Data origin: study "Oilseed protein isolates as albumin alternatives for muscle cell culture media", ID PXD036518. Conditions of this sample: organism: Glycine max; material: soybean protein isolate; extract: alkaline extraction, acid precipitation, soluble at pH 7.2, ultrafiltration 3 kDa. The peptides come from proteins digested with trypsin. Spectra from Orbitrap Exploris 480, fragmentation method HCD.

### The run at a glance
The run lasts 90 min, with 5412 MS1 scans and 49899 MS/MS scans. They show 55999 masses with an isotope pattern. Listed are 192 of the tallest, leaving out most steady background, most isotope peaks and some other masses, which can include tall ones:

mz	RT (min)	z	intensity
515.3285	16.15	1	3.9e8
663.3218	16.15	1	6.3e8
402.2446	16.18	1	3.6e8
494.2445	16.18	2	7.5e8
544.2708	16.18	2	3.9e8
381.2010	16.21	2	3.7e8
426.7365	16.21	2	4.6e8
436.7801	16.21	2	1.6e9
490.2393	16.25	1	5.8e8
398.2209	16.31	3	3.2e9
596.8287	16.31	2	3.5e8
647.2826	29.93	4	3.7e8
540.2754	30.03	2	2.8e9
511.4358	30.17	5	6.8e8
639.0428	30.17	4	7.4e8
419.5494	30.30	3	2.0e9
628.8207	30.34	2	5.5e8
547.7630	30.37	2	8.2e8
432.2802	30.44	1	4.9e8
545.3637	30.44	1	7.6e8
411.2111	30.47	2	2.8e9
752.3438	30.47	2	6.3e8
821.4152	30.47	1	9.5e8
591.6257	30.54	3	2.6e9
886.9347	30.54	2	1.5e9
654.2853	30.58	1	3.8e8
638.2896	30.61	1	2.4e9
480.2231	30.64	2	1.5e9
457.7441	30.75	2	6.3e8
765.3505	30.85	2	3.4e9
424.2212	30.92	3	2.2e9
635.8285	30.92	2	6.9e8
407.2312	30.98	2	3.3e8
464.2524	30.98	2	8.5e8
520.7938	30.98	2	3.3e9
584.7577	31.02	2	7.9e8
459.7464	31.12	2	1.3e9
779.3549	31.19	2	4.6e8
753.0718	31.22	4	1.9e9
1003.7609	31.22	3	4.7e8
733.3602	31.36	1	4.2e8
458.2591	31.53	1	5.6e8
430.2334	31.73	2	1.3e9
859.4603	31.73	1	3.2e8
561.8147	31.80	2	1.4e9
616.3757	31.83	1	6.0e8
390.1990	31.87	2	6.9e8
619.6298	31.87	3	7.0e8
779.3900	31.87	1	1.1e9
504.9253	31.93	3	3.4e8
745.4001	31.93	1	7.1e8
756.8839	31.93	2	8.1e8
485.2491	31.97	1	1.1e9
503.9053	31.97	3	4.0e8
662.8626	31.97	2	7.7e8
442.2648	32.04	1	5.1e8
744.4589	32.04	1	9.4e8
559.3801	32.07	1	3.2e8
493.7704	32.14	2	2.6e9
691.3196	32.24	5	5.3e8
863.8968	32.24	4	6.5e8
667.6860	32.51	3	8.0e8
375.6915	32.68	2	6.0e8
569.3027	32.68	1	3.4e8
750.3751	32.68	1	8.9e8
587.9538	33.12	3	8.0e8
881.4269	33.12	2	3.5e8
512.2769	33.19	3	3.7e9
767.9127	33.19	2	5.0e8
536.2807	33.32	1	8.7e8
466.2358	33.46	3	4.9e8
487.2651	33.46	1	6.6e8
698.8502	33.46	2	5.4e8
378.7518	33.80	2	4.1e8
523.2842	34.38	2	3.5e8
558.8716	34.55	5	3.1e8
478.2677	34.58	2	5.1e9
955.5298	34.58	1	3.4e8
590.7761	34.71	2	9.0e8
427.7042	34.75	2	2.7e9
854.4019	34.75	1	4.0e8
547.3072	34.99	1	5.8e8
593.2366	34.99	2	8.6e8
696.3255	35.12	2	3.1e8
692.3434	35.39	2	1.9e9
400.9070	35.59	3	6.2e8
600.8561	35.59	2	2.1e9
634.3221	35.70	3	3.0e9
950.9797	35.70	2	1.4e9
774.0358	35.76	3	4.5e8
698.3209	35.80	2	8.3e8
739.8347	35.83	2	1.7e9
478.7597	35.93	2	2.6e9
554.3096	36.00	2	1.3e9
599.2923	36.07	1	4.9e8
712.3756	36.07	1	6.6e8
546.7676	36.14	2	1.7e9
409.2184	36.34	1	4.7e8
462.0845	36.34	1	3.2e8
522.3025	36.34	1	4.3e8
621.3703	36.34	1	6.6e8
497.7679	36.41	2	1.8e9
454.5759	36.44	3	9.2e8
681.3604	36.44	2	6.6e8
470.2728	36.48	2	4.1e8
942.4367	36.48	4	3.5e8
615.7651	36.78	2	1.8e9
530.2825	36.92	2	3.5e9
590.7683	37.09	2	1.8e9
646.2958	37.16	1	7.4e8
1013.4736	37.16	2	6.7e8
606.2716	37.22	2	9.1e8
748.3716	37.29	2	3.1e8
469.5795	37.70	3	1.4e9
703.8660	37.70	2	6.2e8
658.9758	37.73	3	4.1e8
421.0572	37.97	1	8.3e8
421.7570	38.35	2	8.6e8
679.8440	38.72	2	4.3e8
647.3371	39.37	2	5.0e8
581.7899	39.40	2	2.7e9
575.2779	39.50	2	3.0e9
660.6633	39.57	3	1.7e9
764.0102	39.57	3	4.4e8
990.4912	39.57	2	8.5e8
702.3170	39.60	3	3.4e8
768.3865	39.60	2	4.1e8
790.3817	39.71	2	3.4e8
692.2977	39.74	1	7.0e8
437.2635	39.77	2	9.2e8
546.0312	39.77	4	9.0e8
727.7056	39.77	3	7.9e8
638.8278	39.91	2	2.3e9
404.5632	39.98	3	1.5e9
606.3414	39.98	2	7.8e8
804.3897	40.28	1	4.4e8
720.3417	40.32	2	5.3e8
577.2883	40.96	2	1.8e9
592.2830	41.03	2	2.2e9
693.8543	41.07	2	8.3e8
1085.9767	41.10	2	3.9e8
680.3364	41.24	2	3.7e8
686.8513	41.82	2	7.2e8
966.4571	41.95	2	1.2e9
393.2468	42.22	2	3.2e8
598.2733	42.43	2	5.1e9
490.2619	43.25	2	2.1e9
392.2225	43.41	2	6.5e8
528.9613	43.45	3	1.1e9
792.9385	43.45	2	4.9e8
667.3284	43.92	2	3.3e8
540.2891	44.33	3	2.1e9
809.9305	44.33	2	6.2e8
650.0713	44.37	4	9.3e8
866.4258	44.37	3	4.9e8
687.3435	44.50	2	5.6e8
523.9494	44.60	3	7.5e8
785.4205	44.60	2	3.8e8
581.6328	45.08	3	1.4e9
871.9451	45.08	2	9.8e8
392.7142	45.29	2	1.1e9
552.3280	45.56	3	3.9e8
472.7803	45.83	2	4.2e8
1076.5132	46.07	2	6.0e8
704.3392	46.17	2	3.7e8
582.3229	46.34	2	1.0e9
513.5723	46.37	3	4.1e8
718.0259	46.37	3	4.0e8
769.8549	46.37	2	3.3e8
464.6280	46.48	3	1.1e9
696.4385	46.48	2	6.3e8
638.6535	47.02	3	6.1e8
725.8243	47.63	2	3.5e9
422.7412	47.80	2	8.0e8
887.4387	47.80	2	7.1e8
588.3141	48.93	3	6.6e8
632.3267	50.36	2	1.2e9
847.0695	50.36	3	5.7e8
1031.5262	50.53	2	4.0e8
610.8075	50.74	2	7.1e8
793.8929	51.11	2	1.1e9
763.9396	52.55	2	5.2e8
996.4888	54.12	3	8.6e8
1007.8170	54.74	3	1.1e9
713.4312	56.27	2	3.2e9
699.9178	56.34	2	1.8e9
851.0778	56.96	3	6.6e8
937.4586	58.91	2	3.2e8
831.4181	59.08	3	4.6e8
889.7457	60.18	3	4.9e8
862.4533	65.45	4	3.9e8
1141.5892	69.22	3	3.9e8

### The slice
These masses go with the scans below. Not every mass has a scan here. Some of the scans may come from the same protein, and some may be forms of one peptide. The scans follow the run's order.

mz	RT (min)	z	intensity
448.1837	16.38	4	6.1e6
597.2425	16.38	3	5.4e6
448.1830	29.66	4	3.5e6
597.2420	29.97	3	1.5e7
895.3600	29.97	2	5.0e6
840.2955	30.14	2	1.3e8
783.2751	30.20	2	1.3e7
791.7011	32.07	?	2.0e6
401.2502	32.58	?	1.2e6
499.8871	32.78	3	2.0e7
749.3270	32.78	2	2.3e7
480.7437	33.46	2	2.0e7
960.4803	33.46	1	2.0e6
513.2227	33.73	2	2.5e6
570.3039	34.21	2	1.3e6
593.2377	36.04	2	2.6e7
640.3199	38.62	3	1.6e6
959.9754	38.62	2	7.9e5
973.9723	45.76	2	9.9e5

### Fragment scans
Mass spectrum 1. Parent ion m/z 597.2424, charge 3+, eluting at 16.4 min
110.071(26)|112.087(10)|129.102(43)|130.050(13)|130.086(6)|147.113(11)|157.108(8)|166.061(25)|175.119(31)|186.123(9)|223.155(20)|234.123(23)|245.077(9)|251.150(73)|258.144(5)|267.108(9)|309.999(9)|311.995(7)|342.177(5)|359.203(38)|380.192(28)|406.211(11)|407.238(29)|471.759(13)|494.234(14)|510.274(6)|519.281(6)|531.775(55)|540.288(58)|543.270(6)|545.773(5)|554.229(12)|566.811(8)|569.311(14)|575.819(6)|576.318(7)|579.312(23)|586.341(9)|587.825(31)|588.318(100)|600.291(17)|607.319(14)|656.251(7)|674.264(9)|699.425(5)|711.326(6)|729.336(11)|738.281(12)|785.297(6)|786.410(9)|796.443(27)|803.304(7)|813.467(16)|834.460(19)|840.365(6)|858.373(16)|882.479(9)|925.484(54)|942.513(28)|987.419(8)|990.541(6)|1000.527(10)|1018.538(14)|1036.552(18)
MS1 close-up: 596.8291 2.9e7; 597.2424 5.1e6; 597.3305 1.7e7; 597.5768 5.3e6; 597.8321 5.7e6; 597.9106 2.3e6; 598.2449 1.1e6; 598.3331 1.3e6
Ion assignments: y1 at 147.11, y3 at 406.21, y4 at 543.27, y5 at 600.29, y6 at 729.34, y7 at 858.37, y8 at 987.42, y12++ at 738.28, y14+++ at 554.23, b6 at 674.26, b7 at 803.30, y1-H2O at 129.10, y1-NH3 at 130.09, y2-NH3 at 258.14, y6-H2O at 711.33, y7-H2O at 840.37, b6-H2O at 656.25, b7-H2O at 785.30, H immonium at 110.07
Best match: EGKDEDEEEEGHMQK
P(correct): 90%
Source protein: 2S seed storage albumin protein (P19594)

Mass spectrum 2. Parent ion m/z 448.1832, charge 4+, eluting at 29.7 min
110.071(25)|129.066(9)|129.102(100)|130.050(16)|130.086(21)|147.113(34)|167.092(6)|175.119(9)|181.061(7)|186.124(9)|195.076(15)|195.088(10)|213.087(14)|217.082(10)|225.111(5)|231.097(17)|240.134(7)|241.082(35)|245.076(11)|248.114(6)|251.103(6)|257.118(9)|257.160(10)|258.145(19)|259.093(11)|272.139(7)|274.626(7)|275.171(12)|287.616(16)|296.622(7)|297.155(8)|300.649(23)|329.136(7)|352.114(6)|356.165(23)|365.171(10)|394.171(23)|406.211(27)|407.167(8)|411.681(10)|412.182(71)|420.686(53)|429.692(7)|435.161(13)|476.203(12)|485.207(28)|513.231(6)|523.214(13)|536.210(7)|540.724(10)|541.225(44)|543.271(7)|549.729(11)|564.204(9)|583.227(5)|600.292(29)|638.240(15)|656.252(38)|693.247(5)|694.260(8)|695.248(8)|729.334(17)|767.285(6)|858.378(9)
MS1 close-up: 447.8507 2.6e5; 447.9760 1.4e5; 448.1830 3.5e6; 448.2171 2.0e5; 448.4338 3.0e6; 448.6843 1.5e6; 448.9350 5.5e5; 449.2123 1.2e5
Same neutral mass as scan 1, in a different charge state, but 13 min later. The peaks in common include that scan's y1, y3, y4, y5, y6 and y7.
Ion assignments: y1 at 147.11, y2 at 275.17, y3 at 406.21, y4 at 543.27, y4++ at 272.14, y5 at 600.29, y5++ at 300.65, y6 at 729.33, y6++ at 365.17, y7 at 858.38, y7++ at 429.69, y1-H2O at 129.10, y1-NH3 at 130.09, y2-H2O at 257.16, y2-NH3 at 258.15, y6-H2O++ at 356.17, y7-H2O++ at 420.69, y8-H2O++ at 485.21, y9-H2O++ at 549.73, b3-H2O at 297.16, b4-H2O at 412.18, b5-H2O at 541.23, b6-H2O at 656.25, int GH-CO at 167.09, int GK at 186.12, int GH at 195.09, int DE-CO at 217.08, int EE-CO at 231.10, int EE-H2O at 241.08, int DE at 245.08, int EE at 259.09, H immonium at 110.07
Best match: EGKDEDEEEEGHMQK
P(correct): 99%
Source protein: 2S seed storage albumin protein (P19594)

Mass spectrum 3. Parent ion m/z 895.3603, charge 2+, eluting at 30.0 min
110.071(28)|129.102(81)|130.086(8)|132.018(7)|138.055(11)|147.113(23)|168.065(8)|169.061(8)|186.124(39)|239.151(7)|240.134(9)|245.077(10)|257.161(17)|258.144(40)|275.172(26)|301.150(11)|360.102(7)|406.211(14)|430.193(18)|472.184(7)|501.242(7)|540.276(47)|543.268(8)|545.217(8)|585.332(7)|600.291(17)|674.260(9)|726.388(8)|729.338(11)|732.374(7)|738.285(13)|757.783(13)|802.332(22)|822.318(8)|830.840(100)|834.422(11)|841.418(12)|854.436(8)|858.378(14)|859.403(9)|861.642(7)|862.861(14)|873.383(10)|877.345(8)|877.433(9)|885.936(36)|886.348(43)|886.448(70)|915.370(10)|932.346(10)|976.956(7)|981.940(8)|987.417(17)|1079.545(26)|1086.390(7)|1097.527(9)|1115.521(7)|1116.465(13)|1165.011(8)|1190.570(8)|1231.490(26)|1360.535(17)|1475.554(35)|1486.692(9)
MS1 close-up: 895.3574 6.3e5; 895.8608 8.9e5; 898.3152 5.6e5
Same neutral mass as scan 1, at another charge, but 14 min later. Shared peaks include that scan's y1, y3, y4, y5, y6, y7, y8 and y12++.
Ion assignments: y1 at 147.11, y2 at 275.17, y3 at 406.21, y4 at 543.27, y5 at 600.29, y6 at 729.34, y7 at 858.38, y8 at 987.42, y9 at 1116.47, y10 at 1231.49, y11 at 1360.54, y12 at 1475.55, y12++ at 738.29, y13++ at 802.33, y14++ at 830.84, b4 at 430.19, b6 at 674.26, b8 at 932.35, b14++ at 822.32, y1-H2O at 129.10, y1-NH3 at 130.09, y2-H2O at 257.16, y2-NH3 at 258.14, b2-H2O at 169.06, precursor-H2O++ at 886.35, int GK at 186.12, int DE at 245.08, int GKD at 301.15, int DED at 360.10, H immonium at 110.07
Best match: EGKDEDEEEEGHMQK
P(correct): 99%
Source protein: 2S seed storage albumin protein (P19594)

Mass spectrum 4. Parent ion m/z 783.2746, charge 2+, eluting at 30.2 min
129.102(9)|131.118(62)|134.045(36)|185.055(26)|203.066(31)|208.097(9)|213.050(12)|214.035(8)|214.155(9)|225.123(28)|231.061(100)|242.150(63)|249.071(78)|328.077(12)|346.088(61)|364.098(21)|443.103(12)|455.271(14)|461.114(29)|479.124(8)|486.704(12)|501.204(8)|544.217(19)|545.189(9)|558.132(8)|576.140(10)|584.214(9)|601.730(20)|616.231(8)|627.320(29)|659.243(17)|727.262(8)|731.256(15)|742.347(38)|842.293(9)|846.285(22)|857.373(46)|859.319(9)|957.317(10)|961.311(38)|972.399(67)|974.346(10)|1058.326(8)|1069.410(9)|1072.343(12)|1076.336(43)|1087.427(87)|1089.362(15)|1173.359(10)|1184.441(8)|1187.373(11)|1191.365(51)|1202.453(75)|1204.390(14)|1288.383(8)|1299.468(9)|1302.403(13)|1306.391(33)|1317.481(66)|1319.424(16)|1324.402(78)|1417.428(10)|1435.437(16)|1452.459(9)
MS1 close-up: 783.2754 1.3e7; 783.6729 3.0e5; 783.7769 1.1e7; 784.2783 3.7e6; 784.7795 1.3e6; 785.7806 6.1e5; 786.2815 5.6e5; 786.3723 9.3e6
Ion assignments: y1 at 134.05, y2 at 249.07, y3 at 364.10, y4 at 479.12, y12 at 1324.40, y13 at 1452.46, b2 at 242.15, b4 at 455.27, b6 at 627.32, b7 at 742.35, b8 at 857.37, b9 at 972.40, b9++ at 486.70, b10 at 1087.43, b10++ at 544.22, b11 at 1202.45, b11++ at 601.73, b12 at 1317.48, b12++ at 659.24, y2-H2O at 231.06, y3-H2O at 346.09, y4-H2O at 461.11, y5-H2O at 576.14, y12-H2O at 1306.39, y13-NH3 at 1435.44, b2-NH3 at 225.12, b10-H2O at 1069.41, b11-H2O at 1184.44, b12-H2O at 1299.47, a2 at 214.16
Best match: IQGRGDDDDDDDDD
P(correct): 99%
Source protein: 2S seed storage albumin protein (P19594)

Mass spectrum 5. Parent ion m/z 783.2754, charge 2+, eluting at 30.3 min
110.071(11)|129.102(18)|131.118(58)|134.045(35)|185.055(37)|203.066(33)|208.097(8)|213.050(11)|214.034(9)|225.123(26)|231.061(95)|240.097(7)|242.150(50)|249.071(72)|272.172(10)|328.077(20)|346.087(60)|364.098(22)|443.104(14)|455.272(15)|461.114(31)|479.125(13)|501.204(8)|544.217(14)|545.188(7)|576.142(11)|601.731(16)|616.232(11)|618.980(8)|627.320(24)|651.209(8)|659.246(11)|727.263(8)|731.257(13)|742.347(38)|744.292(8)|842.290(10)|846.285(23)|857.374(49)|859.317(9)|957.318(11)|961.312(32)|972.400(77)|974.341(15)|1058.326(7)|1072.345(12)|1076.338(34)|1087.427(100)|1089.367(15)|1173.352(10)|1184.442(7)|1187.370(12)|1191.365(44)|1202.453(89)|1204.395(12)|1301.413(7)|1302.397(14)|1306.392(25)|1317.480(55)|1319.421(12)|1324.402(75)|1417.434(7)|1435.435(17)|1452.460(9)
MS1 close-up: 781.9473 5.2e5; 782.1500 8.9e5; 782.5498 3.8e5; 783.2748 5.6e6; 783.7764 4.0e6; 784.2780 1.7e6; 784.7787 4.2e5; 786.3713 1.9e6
The same precursor as scan 4 and at about the same time. Recurring here: scan 4's b12, b12++, y1, y2, y3, y4, y12 and y13.
Ion assignments: y1 at 134.05, y2 at 249.07, y3 at 364.10, y4 at 479.13, y12 at 1324.40, y13 at 1452.46, b2 at 242.15, b4 at 455.27, b6 at 627.32, b7 at 742.35, b8 at 857.37, b9 at 972.40, b10 at 1087.43, b10++ at 544.22, b11 at 1202.45, b11++ at 601.73, b12 at 1317.48, b12++ at 659.25, y2-H2O at 231.06, y3-H2O at 346.09, y4-H2O at 461.11, y5-H2O at 576.14, y12-H2O at 1306.39, y13-NH3 at 1435.44, b2-NH3 at 225.12, b11-H2O at 1184.44
Best match: IQGRGDDDDDDDDD
P(correct): 99%
Source protein: 2S seed storage albumin protein (P19594)

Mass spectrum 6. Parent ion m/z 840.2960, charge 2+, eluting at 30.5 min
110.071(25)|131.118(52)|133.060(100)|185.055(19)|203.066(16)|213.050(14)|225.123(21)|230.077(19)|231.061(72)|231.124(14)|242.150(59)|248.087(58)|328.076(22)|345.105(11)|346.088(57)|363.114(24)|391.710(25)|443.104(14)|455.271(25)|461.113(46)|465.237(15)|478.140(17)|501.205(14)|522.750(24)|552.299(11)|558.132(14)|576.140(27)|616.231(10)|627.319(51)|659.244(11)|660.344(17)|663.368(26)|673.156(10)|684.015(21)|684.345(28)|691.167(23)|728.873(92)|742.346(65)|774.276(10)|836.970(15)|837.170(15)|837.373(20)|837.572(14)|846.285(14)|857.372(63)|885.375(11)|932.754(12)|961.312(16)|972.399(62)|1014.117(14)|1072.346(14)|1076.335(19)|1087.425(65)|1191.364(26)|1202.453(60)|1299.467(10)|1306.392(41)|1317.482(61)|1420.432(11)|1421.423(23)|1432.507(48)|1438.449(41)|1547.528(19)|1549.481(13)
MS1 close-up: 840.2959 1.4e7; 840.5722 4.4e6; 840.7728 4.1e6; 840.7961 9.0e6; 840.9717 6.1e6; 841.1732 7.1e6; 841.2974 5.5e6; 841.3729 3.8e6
Compared with scan 5, this peptide measures about 114.04 Da heavier. Recurring here: scan 5's b6, b7, b8, b9, b10, b11, b12 and b12++. Moved by the same mass: scan 5's y1 to 248.09 (y2 here), y2 to 363.11 (y3 here), y3 to 478.14 (y4 here), y12 to 1438.45 (y13 here).
Ion assignments: y1 at 133.06, y2 at 248.09, y3 at 363.11, y4 at 478.14, y13 at 1438.45, b2 at 242.15, b4 at 455.27, b6 at 627.32, b7 at 742.35, b8 at 857.37, b9 at 972.40, b10 at 1087.43, b11 at 1202.45, b12 at 1317.48, b12++ at 659.24, b13 at 1432.51, b14 at 1547.53, b14++ at 774.28, y2-H2O at 230.08, y2-NH3 at 231.06, y3-H2O at 345.11, y3-NH3 at 346.09, y4-NH3 at 461.11, y5-NH3 at 576.14, y6-NH3 at 691.17, y13-H2O at 1420.43, y13-NH3 at 1421.42, y14-NH3 at 1549.48, b2-NH3 at 225.12, b12-H2O at 1299.47
Best match: IQGRGDDDDDDDDDN
P(correct): 99%
Source protein: 2S seed storage albumin protein (P19594)

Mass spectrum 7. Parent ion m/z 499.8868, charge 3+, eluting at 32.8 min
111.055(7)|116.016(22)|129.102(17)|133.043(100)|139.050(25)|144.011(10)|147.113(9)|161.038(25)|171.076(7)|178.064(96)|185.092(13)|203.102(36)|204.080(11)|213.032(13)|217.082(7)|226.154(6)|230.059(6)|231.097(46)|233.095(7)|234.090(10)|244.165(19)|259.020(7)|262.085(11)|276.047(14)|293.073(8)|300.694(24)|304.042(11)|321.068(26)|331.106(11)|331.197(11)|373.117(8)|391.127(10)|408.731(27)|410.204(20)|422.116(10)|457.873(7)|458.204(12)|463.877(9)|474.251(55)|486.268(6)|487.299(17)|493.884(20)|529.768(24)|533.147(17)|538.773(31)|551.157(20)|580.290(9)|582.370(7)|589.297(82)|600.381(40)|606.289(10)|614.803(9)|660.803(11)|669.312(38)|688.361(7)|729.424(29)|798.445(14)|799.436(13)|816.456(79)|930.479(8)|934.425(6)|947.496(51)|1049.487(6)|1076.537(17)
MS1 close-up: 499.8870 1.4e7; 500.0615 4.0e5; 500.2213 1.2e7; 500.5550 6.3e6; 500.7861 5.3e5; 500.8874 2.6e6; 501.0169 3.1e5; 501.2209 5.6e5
Ion assignments: y1 at 147.11, y2 at 244.17, y3 at 331.20, y4 at 487.30, y5 at 600.38, y5++ at 300.69, y6 at 729.42, y7 at 816.46, y7++ at 408.73, y8 at 947.50, y8++ at 474.25, y9 at 1076.54, y9++ at 538.77, y10++ at 589.30, y11++ at 669.31, b2 at 321.07, b3 at 422.12, b4 at 551.16, y1-H2O at 129.10, y2-H2O at 226.15, y5-H2O at 582.37, y7-H2O at 798.45, y7-NH3 at 799.44, y9-H2O++ at 529.77, y10-H2O++ at 580.29, y11-NH3++ at 660.80, b4-H2O at 533.15, a1 at 133.04, a2 at 293.07, precursor-H2O+++ at 493.88, int SP at 185.09, int TE-CO at 203.10, int SE at 217.08, int TE at 231.10, int C(cam)T-CO at 234.09, int C(cam)T at 262.09, int C(cam)TE-H2O at 373.12, int C(cam)TE at 391.13, int SELR at 486.27
Best match: C(cam)C(cam)TEMSELRSPK
P(correct): 99%
Source protein: 2S seed storage albumin protein (P19594)

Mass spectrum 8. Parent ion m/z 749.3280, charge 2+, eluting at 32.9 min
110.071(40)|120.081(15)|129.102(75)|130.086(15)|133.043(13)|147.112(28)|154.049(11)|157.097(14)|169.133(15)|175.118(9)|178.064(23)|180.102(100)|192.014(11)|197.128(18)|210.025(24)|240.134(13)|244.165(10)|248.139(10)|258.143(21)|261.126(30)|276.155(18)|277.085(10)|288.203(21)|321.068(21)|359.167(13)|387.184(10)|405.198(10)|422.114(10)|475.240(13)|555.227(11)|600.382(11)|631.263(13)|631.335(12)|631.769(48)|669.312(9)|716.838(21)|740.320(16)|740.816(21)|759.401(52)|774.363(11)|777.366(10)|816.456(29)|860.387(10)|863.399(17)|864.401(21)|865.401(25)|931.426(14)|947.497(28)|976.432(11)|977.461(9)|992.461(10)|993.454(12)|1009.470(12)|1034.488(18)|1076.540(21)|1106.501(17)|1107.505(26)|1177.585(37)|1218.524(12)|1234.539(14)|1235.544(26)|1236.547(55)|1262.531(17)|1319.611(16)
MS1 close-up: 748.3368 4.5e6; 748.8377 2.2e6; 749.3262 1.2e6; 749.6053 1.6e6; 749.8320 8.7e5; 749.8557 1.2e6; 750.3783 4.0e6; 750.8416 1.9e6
The same neutral mass as scan 7, at another charge and at about the same time. The peaks in common include that scan's b3, y1, y2, y5, y7, y8, y9 and y11++.
Ion assignments: y1 at 147.11, y2 at 244.17, y5 at 600.38, y7 at 816.46, y8 at 947.50, y9 at 1076.54, y10 at 1177.59, y11++ at 669.31, b2 at 321.07, b3 at 422.11, y1-H2O at 129.10, y1-NH3 at 130.09, y11-H2O at 1319.61, a1 at 133.04, precursor-H2O++ at 740.32, precursor-NH3++ at 740.82
Best match: C(cam)C(cam)TEMSELRSPK
P(correct): 99%
Source protein: 2S seed storage albumin protein (P19594)

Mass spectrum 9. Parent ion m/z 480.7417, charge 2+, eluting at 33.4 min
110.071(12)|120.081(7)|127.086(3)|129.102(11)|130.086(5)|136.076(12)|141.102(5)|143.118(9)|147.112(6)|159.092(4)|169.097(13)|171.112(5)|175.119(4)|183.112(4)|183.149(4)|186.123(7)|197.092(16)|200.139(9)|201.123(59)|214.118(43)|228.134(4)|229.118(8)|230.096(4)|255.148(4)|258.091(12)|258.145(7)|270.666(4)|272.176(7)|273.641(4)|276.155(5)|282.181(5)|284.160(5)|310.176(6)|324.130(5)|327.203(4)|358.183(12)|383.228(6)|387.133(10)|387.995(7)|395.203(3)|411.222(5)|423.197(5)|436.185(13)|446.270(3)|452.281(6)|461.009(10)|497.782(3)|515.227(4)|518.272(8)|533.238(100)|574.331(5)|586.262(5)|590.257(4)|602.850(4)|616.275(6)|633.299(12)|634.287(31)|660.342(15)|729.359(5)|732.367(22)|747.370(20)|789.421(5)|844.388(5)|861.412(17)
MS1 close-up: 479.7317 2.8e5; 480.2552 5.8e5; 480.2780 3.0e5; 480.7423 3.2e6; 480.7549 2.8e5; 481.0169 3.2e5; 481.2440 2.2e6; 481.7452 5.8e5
Ion assignments: y1 at 147.11, y2 at 276.16, y3 at 436.19, y4 at 533.24, y5 at 634.29, y6 at 747.37, y7 at 861.41, b2 at 214.12, b3 at 327.20, y1-H2O at 129.10, y1-NH3 at 130.09, y2-H2O at 258.15, y4-H2O at 515.23, y5-H2O at 616.28, y6-H2O at 729.36, y7-NH3 at 844.39, b2-NH3 at 197.09, b3-NH3 at 310.18, b4-NH3 at 411.22, a2 at 186.12, int NL-CO at 200.14, int NL at 228.13, int PC(cam)-CO at 230.10, int PC(cam) at 258.09, int PC(cam)E at 387.13
Best match: VNLTPC(cam)EK
P(correct): 99%
Source protein: 2S seed storage albumin protein (P19594)

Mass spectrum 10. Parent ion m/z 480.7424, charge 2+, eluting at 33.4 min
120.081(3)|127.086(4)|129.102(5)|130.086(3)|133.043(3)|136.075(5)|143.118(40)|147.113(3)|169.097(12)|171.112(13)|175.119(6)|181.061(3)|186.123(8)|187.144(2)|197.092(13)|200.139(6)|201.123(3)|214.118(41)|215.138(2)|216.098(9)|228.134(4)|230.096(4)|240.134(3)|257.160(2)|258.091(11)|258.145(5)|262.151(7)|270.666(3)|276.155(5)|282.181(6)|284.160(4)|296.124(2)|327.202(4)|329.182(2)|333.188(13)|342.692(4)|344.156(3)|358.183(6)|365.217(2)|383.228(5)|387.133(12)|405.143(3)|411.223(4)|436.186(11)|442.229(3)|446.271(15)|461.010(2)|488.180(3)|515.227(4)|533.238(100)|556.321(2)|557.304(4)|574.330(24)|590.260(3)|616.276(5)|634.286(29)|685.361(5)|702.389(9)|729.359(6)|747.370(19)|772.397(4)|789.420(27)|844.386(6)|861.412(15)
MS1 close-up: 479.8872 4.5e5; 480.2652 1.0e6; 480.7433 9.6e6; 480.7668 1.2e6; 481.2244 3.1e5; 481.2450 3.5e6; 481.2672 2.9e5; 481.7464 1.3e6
The same precursor as scan 9 and at about the same time. The peaks in common include scan 9's b3, y1, y2, y3, y4, y5, y6 and y7.
Ion assignments: y1 at 147.11, y2 at 276.16, y3 at 436.19, y4 at 533.24, y5 at 634.29, y6 at 747.37, y7 at 861.41, b2 at 214.12, b3 at 327.20, y1-H2O at 129.10, y1-NH3 at 130.09, y2-H2O at 258.15, y4-H2O at 515.23, y5-H2O at 616.28, y6-H2O at 729.36, y7-NH3 at 844.39, b2-NH3 at 197.09, b4-NH3 at 411.22, a2 at 186.12, int LT-CO at 187.14, int NL-CO at 200.14, int LT at 215.14, int NL at 228.13, int PC(cam)-CO at 230.10, int PC(cam) at 258.09, int NLT at 329.18, int PC(cam)E at 387.13, int TPC(cam)E at 488.18, C(cam) immonium at 133.04
Best match: VNLTPC(cam)EK
P(correct): 99%
Source protein: 2S seed storage albumin protein (P19594)

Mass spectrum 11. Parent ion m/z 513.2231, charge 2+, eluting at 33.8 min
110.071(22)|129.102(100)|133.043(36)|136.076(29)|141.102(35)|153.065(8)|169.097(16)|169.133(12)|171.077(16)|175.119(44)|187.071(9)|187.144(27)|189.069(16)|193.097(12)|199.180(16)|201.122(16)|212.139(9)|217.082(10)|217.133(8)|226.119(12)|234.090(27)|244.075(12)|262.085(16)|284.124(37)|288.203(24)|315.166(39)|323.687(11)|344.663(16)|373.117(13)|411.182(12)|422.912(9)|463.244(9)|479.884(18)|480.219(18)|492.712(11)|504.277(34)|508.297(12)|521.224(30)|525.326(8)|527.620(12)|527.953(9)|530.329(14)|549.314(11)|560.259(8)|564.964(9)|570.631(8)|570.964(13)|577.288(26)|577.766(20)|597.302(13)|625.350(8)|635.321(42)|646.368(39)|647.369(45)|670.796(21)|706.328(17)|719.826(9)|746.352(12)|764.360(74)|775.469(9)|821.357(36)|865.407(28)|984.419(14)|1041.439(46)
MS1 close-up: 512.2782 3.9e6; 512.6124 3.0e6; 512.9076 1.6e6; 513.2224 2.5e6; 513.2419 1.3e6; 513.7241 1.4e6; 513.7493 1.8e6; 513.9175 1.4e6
Ion assignments: y1 at 175.12, y2 at 288.20, y4 at 504.28, y5 at 635.32, y6 at 764.36, y7 at 865.41, b2 at 262.09, y6-H2O at 746.35, b2-H2O at 244.08, b3-H2O at 373.12, a1 at 133.04, a2 at 234.09
Best match: C(cam)TEMSELR
P(correct): 99%
Source protein: 2S seed storage albumin protein (P19594)

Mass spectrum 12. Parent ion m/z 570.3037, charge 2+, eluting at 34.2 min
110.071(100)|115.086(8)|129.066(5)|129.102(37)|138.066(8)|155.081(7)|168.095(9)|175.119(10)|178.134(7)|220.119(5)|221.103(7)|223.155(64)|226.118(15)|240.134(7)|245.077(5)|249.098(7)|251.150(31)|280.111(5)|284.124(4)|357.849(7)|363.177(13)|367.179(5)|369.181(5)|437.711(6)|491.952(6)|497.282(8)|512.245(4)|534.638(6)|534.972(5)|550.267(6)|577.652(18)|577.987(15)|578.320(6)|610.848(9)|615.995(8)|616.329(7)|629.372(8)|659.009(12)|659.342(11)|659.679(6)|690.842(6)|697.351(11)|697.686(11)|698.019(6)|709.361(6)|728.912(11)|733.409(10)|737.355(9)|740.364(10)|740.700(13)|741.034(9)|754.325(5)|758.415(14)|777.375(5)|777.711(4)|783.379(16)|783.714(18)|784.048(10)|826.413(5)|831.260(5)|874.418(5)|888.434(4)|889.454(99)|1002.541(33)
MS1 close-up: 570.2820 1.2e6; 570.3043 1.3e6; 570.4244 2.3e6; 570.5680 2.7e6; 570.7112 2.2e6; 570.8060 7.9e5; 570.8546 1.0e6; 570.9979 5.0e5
Ion assignments: y1 at 175.12, y5 at 629.37, y6 at 758.42, y7 at 889.45, y8 at 1002.54, b2 at 251.15, a2 at 223.16, H immonium at 110.07
Best match: HIMEK(fo)IQGR
P(correct): 90%
Source protein: 2S seed storage albumin protein (P19594)

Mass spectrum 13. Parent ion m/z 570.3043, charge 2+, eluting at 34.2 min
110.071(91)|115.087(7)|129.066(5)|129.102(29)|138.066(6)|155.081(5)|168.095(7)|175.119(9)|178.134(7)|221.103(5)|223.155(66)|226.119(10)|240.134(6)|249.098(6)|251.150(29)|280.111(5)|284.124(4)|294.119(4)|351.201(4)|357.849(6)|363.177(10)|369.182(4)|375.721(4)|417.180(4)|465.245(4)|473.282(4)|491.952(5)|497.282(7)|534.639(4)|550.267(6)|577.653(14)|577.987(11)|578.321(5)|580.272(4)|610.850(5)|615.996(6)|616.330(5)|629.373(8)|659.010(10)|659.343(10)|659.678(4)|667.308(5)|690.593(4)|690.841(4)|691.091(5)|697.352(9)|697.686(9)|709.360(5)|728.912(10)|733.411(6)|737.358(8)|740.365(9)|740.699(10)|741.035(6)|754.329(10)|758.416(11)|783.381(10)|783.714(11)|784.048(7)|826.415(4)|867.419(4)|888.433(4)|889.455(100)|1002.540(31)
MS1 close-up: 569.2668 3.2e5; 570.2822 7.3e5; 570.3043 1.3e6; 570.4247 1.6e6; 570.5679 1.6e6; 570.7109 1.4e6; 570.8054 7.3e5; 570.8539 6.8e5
Same precursor as scan 12 and at about the same time. The peaks in common include scan 12's b2, y1, y5, y6, y7 and y8.
Ion assignments: y1 at 175.12, y4 at 473.28, y5 at 629.37, y6 at 758.42, y7 at 889.46, y8 at 1002.54, b2 at 251.15, a2 at 223.16, int MEK(fo) at 417.18, H immonium at 110.07
Best match: HIMEK(fo)IQGR
P(correct): 90%
Source protein: 2S seed storage albumin protein (P19594)

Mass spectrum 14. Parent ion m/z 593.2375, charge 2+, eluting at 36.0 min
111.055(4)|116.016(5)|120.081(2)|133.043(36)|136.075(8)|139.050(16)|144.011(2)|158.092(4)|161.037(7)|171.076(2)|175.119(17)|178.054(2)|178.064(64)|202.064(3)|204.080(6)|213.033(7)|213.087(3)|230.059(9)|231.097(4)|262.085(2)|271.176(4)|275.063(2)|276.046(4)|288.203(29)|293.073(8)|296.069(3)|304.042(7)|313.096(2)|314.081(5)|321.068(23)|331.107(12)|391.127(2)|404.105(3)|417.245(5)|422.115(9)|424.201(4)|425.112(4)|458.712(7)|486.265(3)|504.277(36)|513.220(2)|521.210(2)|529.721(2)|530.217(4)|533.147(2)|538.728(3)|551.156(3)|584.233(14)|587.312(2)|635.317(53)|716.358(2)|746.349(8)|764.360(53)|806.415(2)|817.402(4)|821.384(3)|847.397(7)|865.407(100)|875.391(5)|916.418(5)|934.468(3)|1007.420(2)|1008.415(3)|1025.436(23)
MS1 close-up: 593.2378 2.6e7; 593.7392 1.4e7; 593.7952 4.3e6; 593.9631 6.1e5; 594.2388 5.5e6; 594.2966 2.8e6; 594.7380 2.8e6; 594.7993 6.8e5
Against scan 11, the neutral mass is about 160.03 Da heavier. Recurring here: that scan's y1, y2, y4, y5, y6 and y7. Shifted by that mass: scan 11's b2 to 422.12 (b3 here).
Ion assignments: y1 at 175.12, y2 at 288.20, y3 at 417.25, y4 at 504.28, y5 at 635.32, y6 at 764.36, y7 at 865.41, y8 at 1025.44, y8++ at 513.22, b2 at 321.07, b3 at 422.12, b4 at 551.16, y1-NH3 at 158.09, y2-NH3 at 271.18, y4-H2O at 486.27, y6-H2O at 746.35, y7-H2O at 847.40, y7-H2O++ at 424.20, y8-H2O at 1007.42, y8-NH3 at 1008.42, b3-H2O at 404.11, b4-H2O at 533.15, a1 at 133.04, a2 at 293.07, precursor-H2O++ at 584.23, int TE-H2O at 213.09, int TE at 231.10, int C(cam)T at 262.09, int C(cam)TE at 391.13
Best match: C(cam)C(cam)TEMSELR
P(correct): 99%
Source protein: 2S seed storage albumin protein (P19594)

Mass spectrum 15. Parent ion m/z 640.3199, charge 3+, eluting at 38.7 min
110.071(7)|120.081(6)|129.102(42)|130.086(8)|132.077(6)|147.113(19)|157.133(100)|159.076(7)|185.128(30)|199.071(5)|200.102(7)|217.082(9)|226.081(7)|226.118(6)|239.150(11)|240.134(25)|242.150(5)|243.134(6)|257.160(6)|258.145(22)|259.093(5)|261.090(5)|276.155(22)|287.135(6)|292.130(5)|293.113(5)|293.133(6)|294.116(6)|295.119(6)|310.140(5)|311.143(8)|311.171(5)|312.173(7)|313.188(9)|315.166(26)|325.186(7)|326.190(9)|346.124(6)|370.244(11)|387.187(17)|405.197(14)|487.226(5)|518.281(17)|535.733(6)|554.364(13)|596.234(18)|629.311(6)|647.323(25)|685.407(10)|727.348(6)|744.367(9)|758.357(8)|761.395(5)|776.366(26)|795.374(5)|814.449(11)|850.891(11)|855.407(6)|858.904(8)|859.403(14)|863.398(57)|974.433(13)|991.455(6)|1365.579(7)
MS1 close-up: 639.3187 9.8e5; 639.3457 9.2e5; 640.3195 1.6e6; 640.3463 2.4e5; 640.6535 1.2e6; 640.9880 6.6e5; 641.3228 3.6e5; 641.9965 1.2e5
Ion assignments: y1 at 147.11, y2 at 276.16, y3 at 405.20, y4 at 518.28, y5 at 647.32, y6 at 776.37, y7 at 863.40, y8 at 991.46, y11 at 1365.58, b2 at 185.13, b3 at 313.19, b5 at 554.36, b6 at 685.41, b7 at 814.45, y1-H2O at 129.10, y1-NH3 at 130.09, y2-H2O at 258.15, y3-H2O at 387.19, y5-H2O at 629.31, y6-H2O at 758.36, y8-NH3 at 974.43, y8-H2O++ at 487.23, y13-NH3++ at 795.37, y14-H2O++ at 858.90, y14-NH3++ at 859.40, a2 at 157.13, int SE-H2O at 199.07, int SE at 217.08, int LQ at 242.15, int EL at 243.13, int QK at 257.16, int EE at 259.09, int ME at 261.09, int SEE at 346.12, int LQK at 370.24
Best match: ALQKIMENQSEELEEK
P(correct): 99%
Source protein: 2S seed storage albumin protein (P19594)

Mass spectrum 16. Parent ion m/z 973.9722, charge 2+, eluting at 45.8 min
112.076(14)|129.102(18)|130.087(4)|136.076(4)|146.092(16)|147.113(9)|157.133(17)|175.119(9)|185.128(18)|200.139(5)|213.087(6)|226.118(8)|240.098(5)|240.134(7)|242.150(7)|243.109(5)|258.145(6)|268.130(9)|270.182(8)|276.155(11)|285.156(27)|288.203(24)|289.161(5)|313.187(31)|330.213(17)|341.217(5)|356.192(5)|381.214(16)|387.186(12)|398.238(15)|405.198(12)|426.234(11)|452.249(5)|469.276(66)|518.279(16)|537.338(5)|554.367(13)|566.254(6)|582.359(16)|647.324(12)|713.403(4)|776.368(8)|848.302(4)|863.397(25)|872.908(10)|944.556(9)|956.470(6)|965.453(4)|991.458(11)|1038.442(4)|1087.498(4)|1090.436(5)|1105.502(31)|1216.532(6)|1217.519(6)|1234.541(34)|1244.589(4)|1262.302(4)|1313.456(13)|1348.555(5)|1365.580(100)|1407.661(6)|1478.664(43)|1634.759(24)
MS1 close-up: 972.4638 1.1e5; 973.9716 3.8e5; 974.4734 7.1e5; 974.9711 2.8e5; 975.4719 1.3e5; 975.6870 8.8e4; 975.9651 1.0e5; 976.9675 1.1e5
Against scan 15, this peptide measures about 27.99 Da heavier. Recurring here: scan 15's y2, y3, y4, y5, y6, y7, y8 and y11. Moved by the same mass: scan 15's b5 to 582.36, b6 to 713.40.
Ion assignments: y1 at 147.11, y2 at 276.16, y3 at 405.20, y4 at 518.28, y5 at 647.32, y6 at 776.37, y7 at 863.40, y8 at 991.46, y9 at 1105.50, y10 at 1234.54, y11 at 1365.58, y12 at 1478.66, y13 at 1634.76, b2 at 185.13, b3 at 313.19, b4 at 469.28, b5 at 582.36, b6 at 713.40, y1-H2O at 129.10, y1-NH3 at 130.09, y2-H2O at 258.15, y3-H2O at 387.19, y9-H2O at 1087.50, y10-H2O at 1216.53, y10-NH3 at 1217.52, y11-NH3 at 1348.56, y14-H2O++ at 872.91, b4-NH3 at 452.25, a2 at 157.13, a5 at 554.37, precursor-NH3++ at 965.45, int LQ at 242.15, int NQ at 243.11, int K(fo)I at 270.18, int QK(fo) at 285.16, int LQK(fo) at 398.24
Best match: ALQK(fo)IMENQSEELEEK
P(correct): 90%
Source protein: 2S seed storage albumin protein (P19594)

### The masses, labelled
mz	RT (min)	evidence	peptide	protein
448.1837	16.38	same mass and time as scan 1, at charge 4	EGKDEDEEEEGHMQK	2S seed storage albumin protein (P19594)
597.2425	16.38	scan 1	EGKDEDEEEEGHMQK	2S seed storage albumin protein (P19594)
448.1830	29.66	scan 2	EGKDEDEEEEGHMQK	2S seed storage albumin protein (P19594)
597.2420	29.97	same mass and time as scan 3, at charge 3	EGKDEDEEEEGHMQK	2S seed storage albumin protein (P19594)
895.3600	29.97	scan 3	EGKDEDEEEEGHMQK	2S seed storage albumin protein (P19594)
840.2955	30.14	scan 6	IQGRGDDDDDDDDDN	2S seed storage albumin protein (P19594)
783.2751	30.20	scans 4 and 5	IQGRGDDDDDDDDD	2S seed storage albumin protein (P19594)
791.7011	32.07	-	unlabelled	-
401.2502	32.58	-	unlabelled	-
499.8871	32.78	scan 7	C(cam)C(cam)TEMSELRSPK	2S seed storage albumin protein (P19594)
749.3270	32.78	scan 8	C(cam)C(cam)TEMSELRSPK	2S seed storage albumin protein (P19594)
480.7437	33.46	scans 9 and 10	VNLTPC(cam)EK	2S seed storage albumin protein (P19594)
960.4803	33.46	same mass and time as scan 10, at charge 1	VNLTPC(cam)EK	2S seed storage albumin protein (P19594)
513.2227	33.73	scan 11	C(cam)TEMSELR	2S seed storage albumin protein (P19594)
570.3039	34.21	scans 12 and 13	HIMEK(fo)IQGR	2S seed storage albumin protein (P19594)
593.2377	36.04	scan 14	C(cam)C(cam)TEMSELR	2S seed storage albumin protein (P19594)
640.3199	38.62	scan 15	ALQKIMENQSEELEEK	2S seed storage albumin protein (P19594)
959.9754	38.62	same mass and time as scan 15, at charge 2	ALQKIMENQSEELEEK	2S seed storage albumin protein (P19594)
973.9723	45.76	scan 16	ALQK(fo)IMENQSEELEEK	2S seed storage albumin protein (P19594)

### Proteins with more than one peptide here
- Scans 1, 2, 3, 4, 5, 6, 7, 8, 9, 10, 11, 12, 13, 14, 15 and 16: 9 peptides of 2S seed storage albumin protein (P19594). These scans cover residues 38-65, 82-108 and 113-128 of its 158 residues.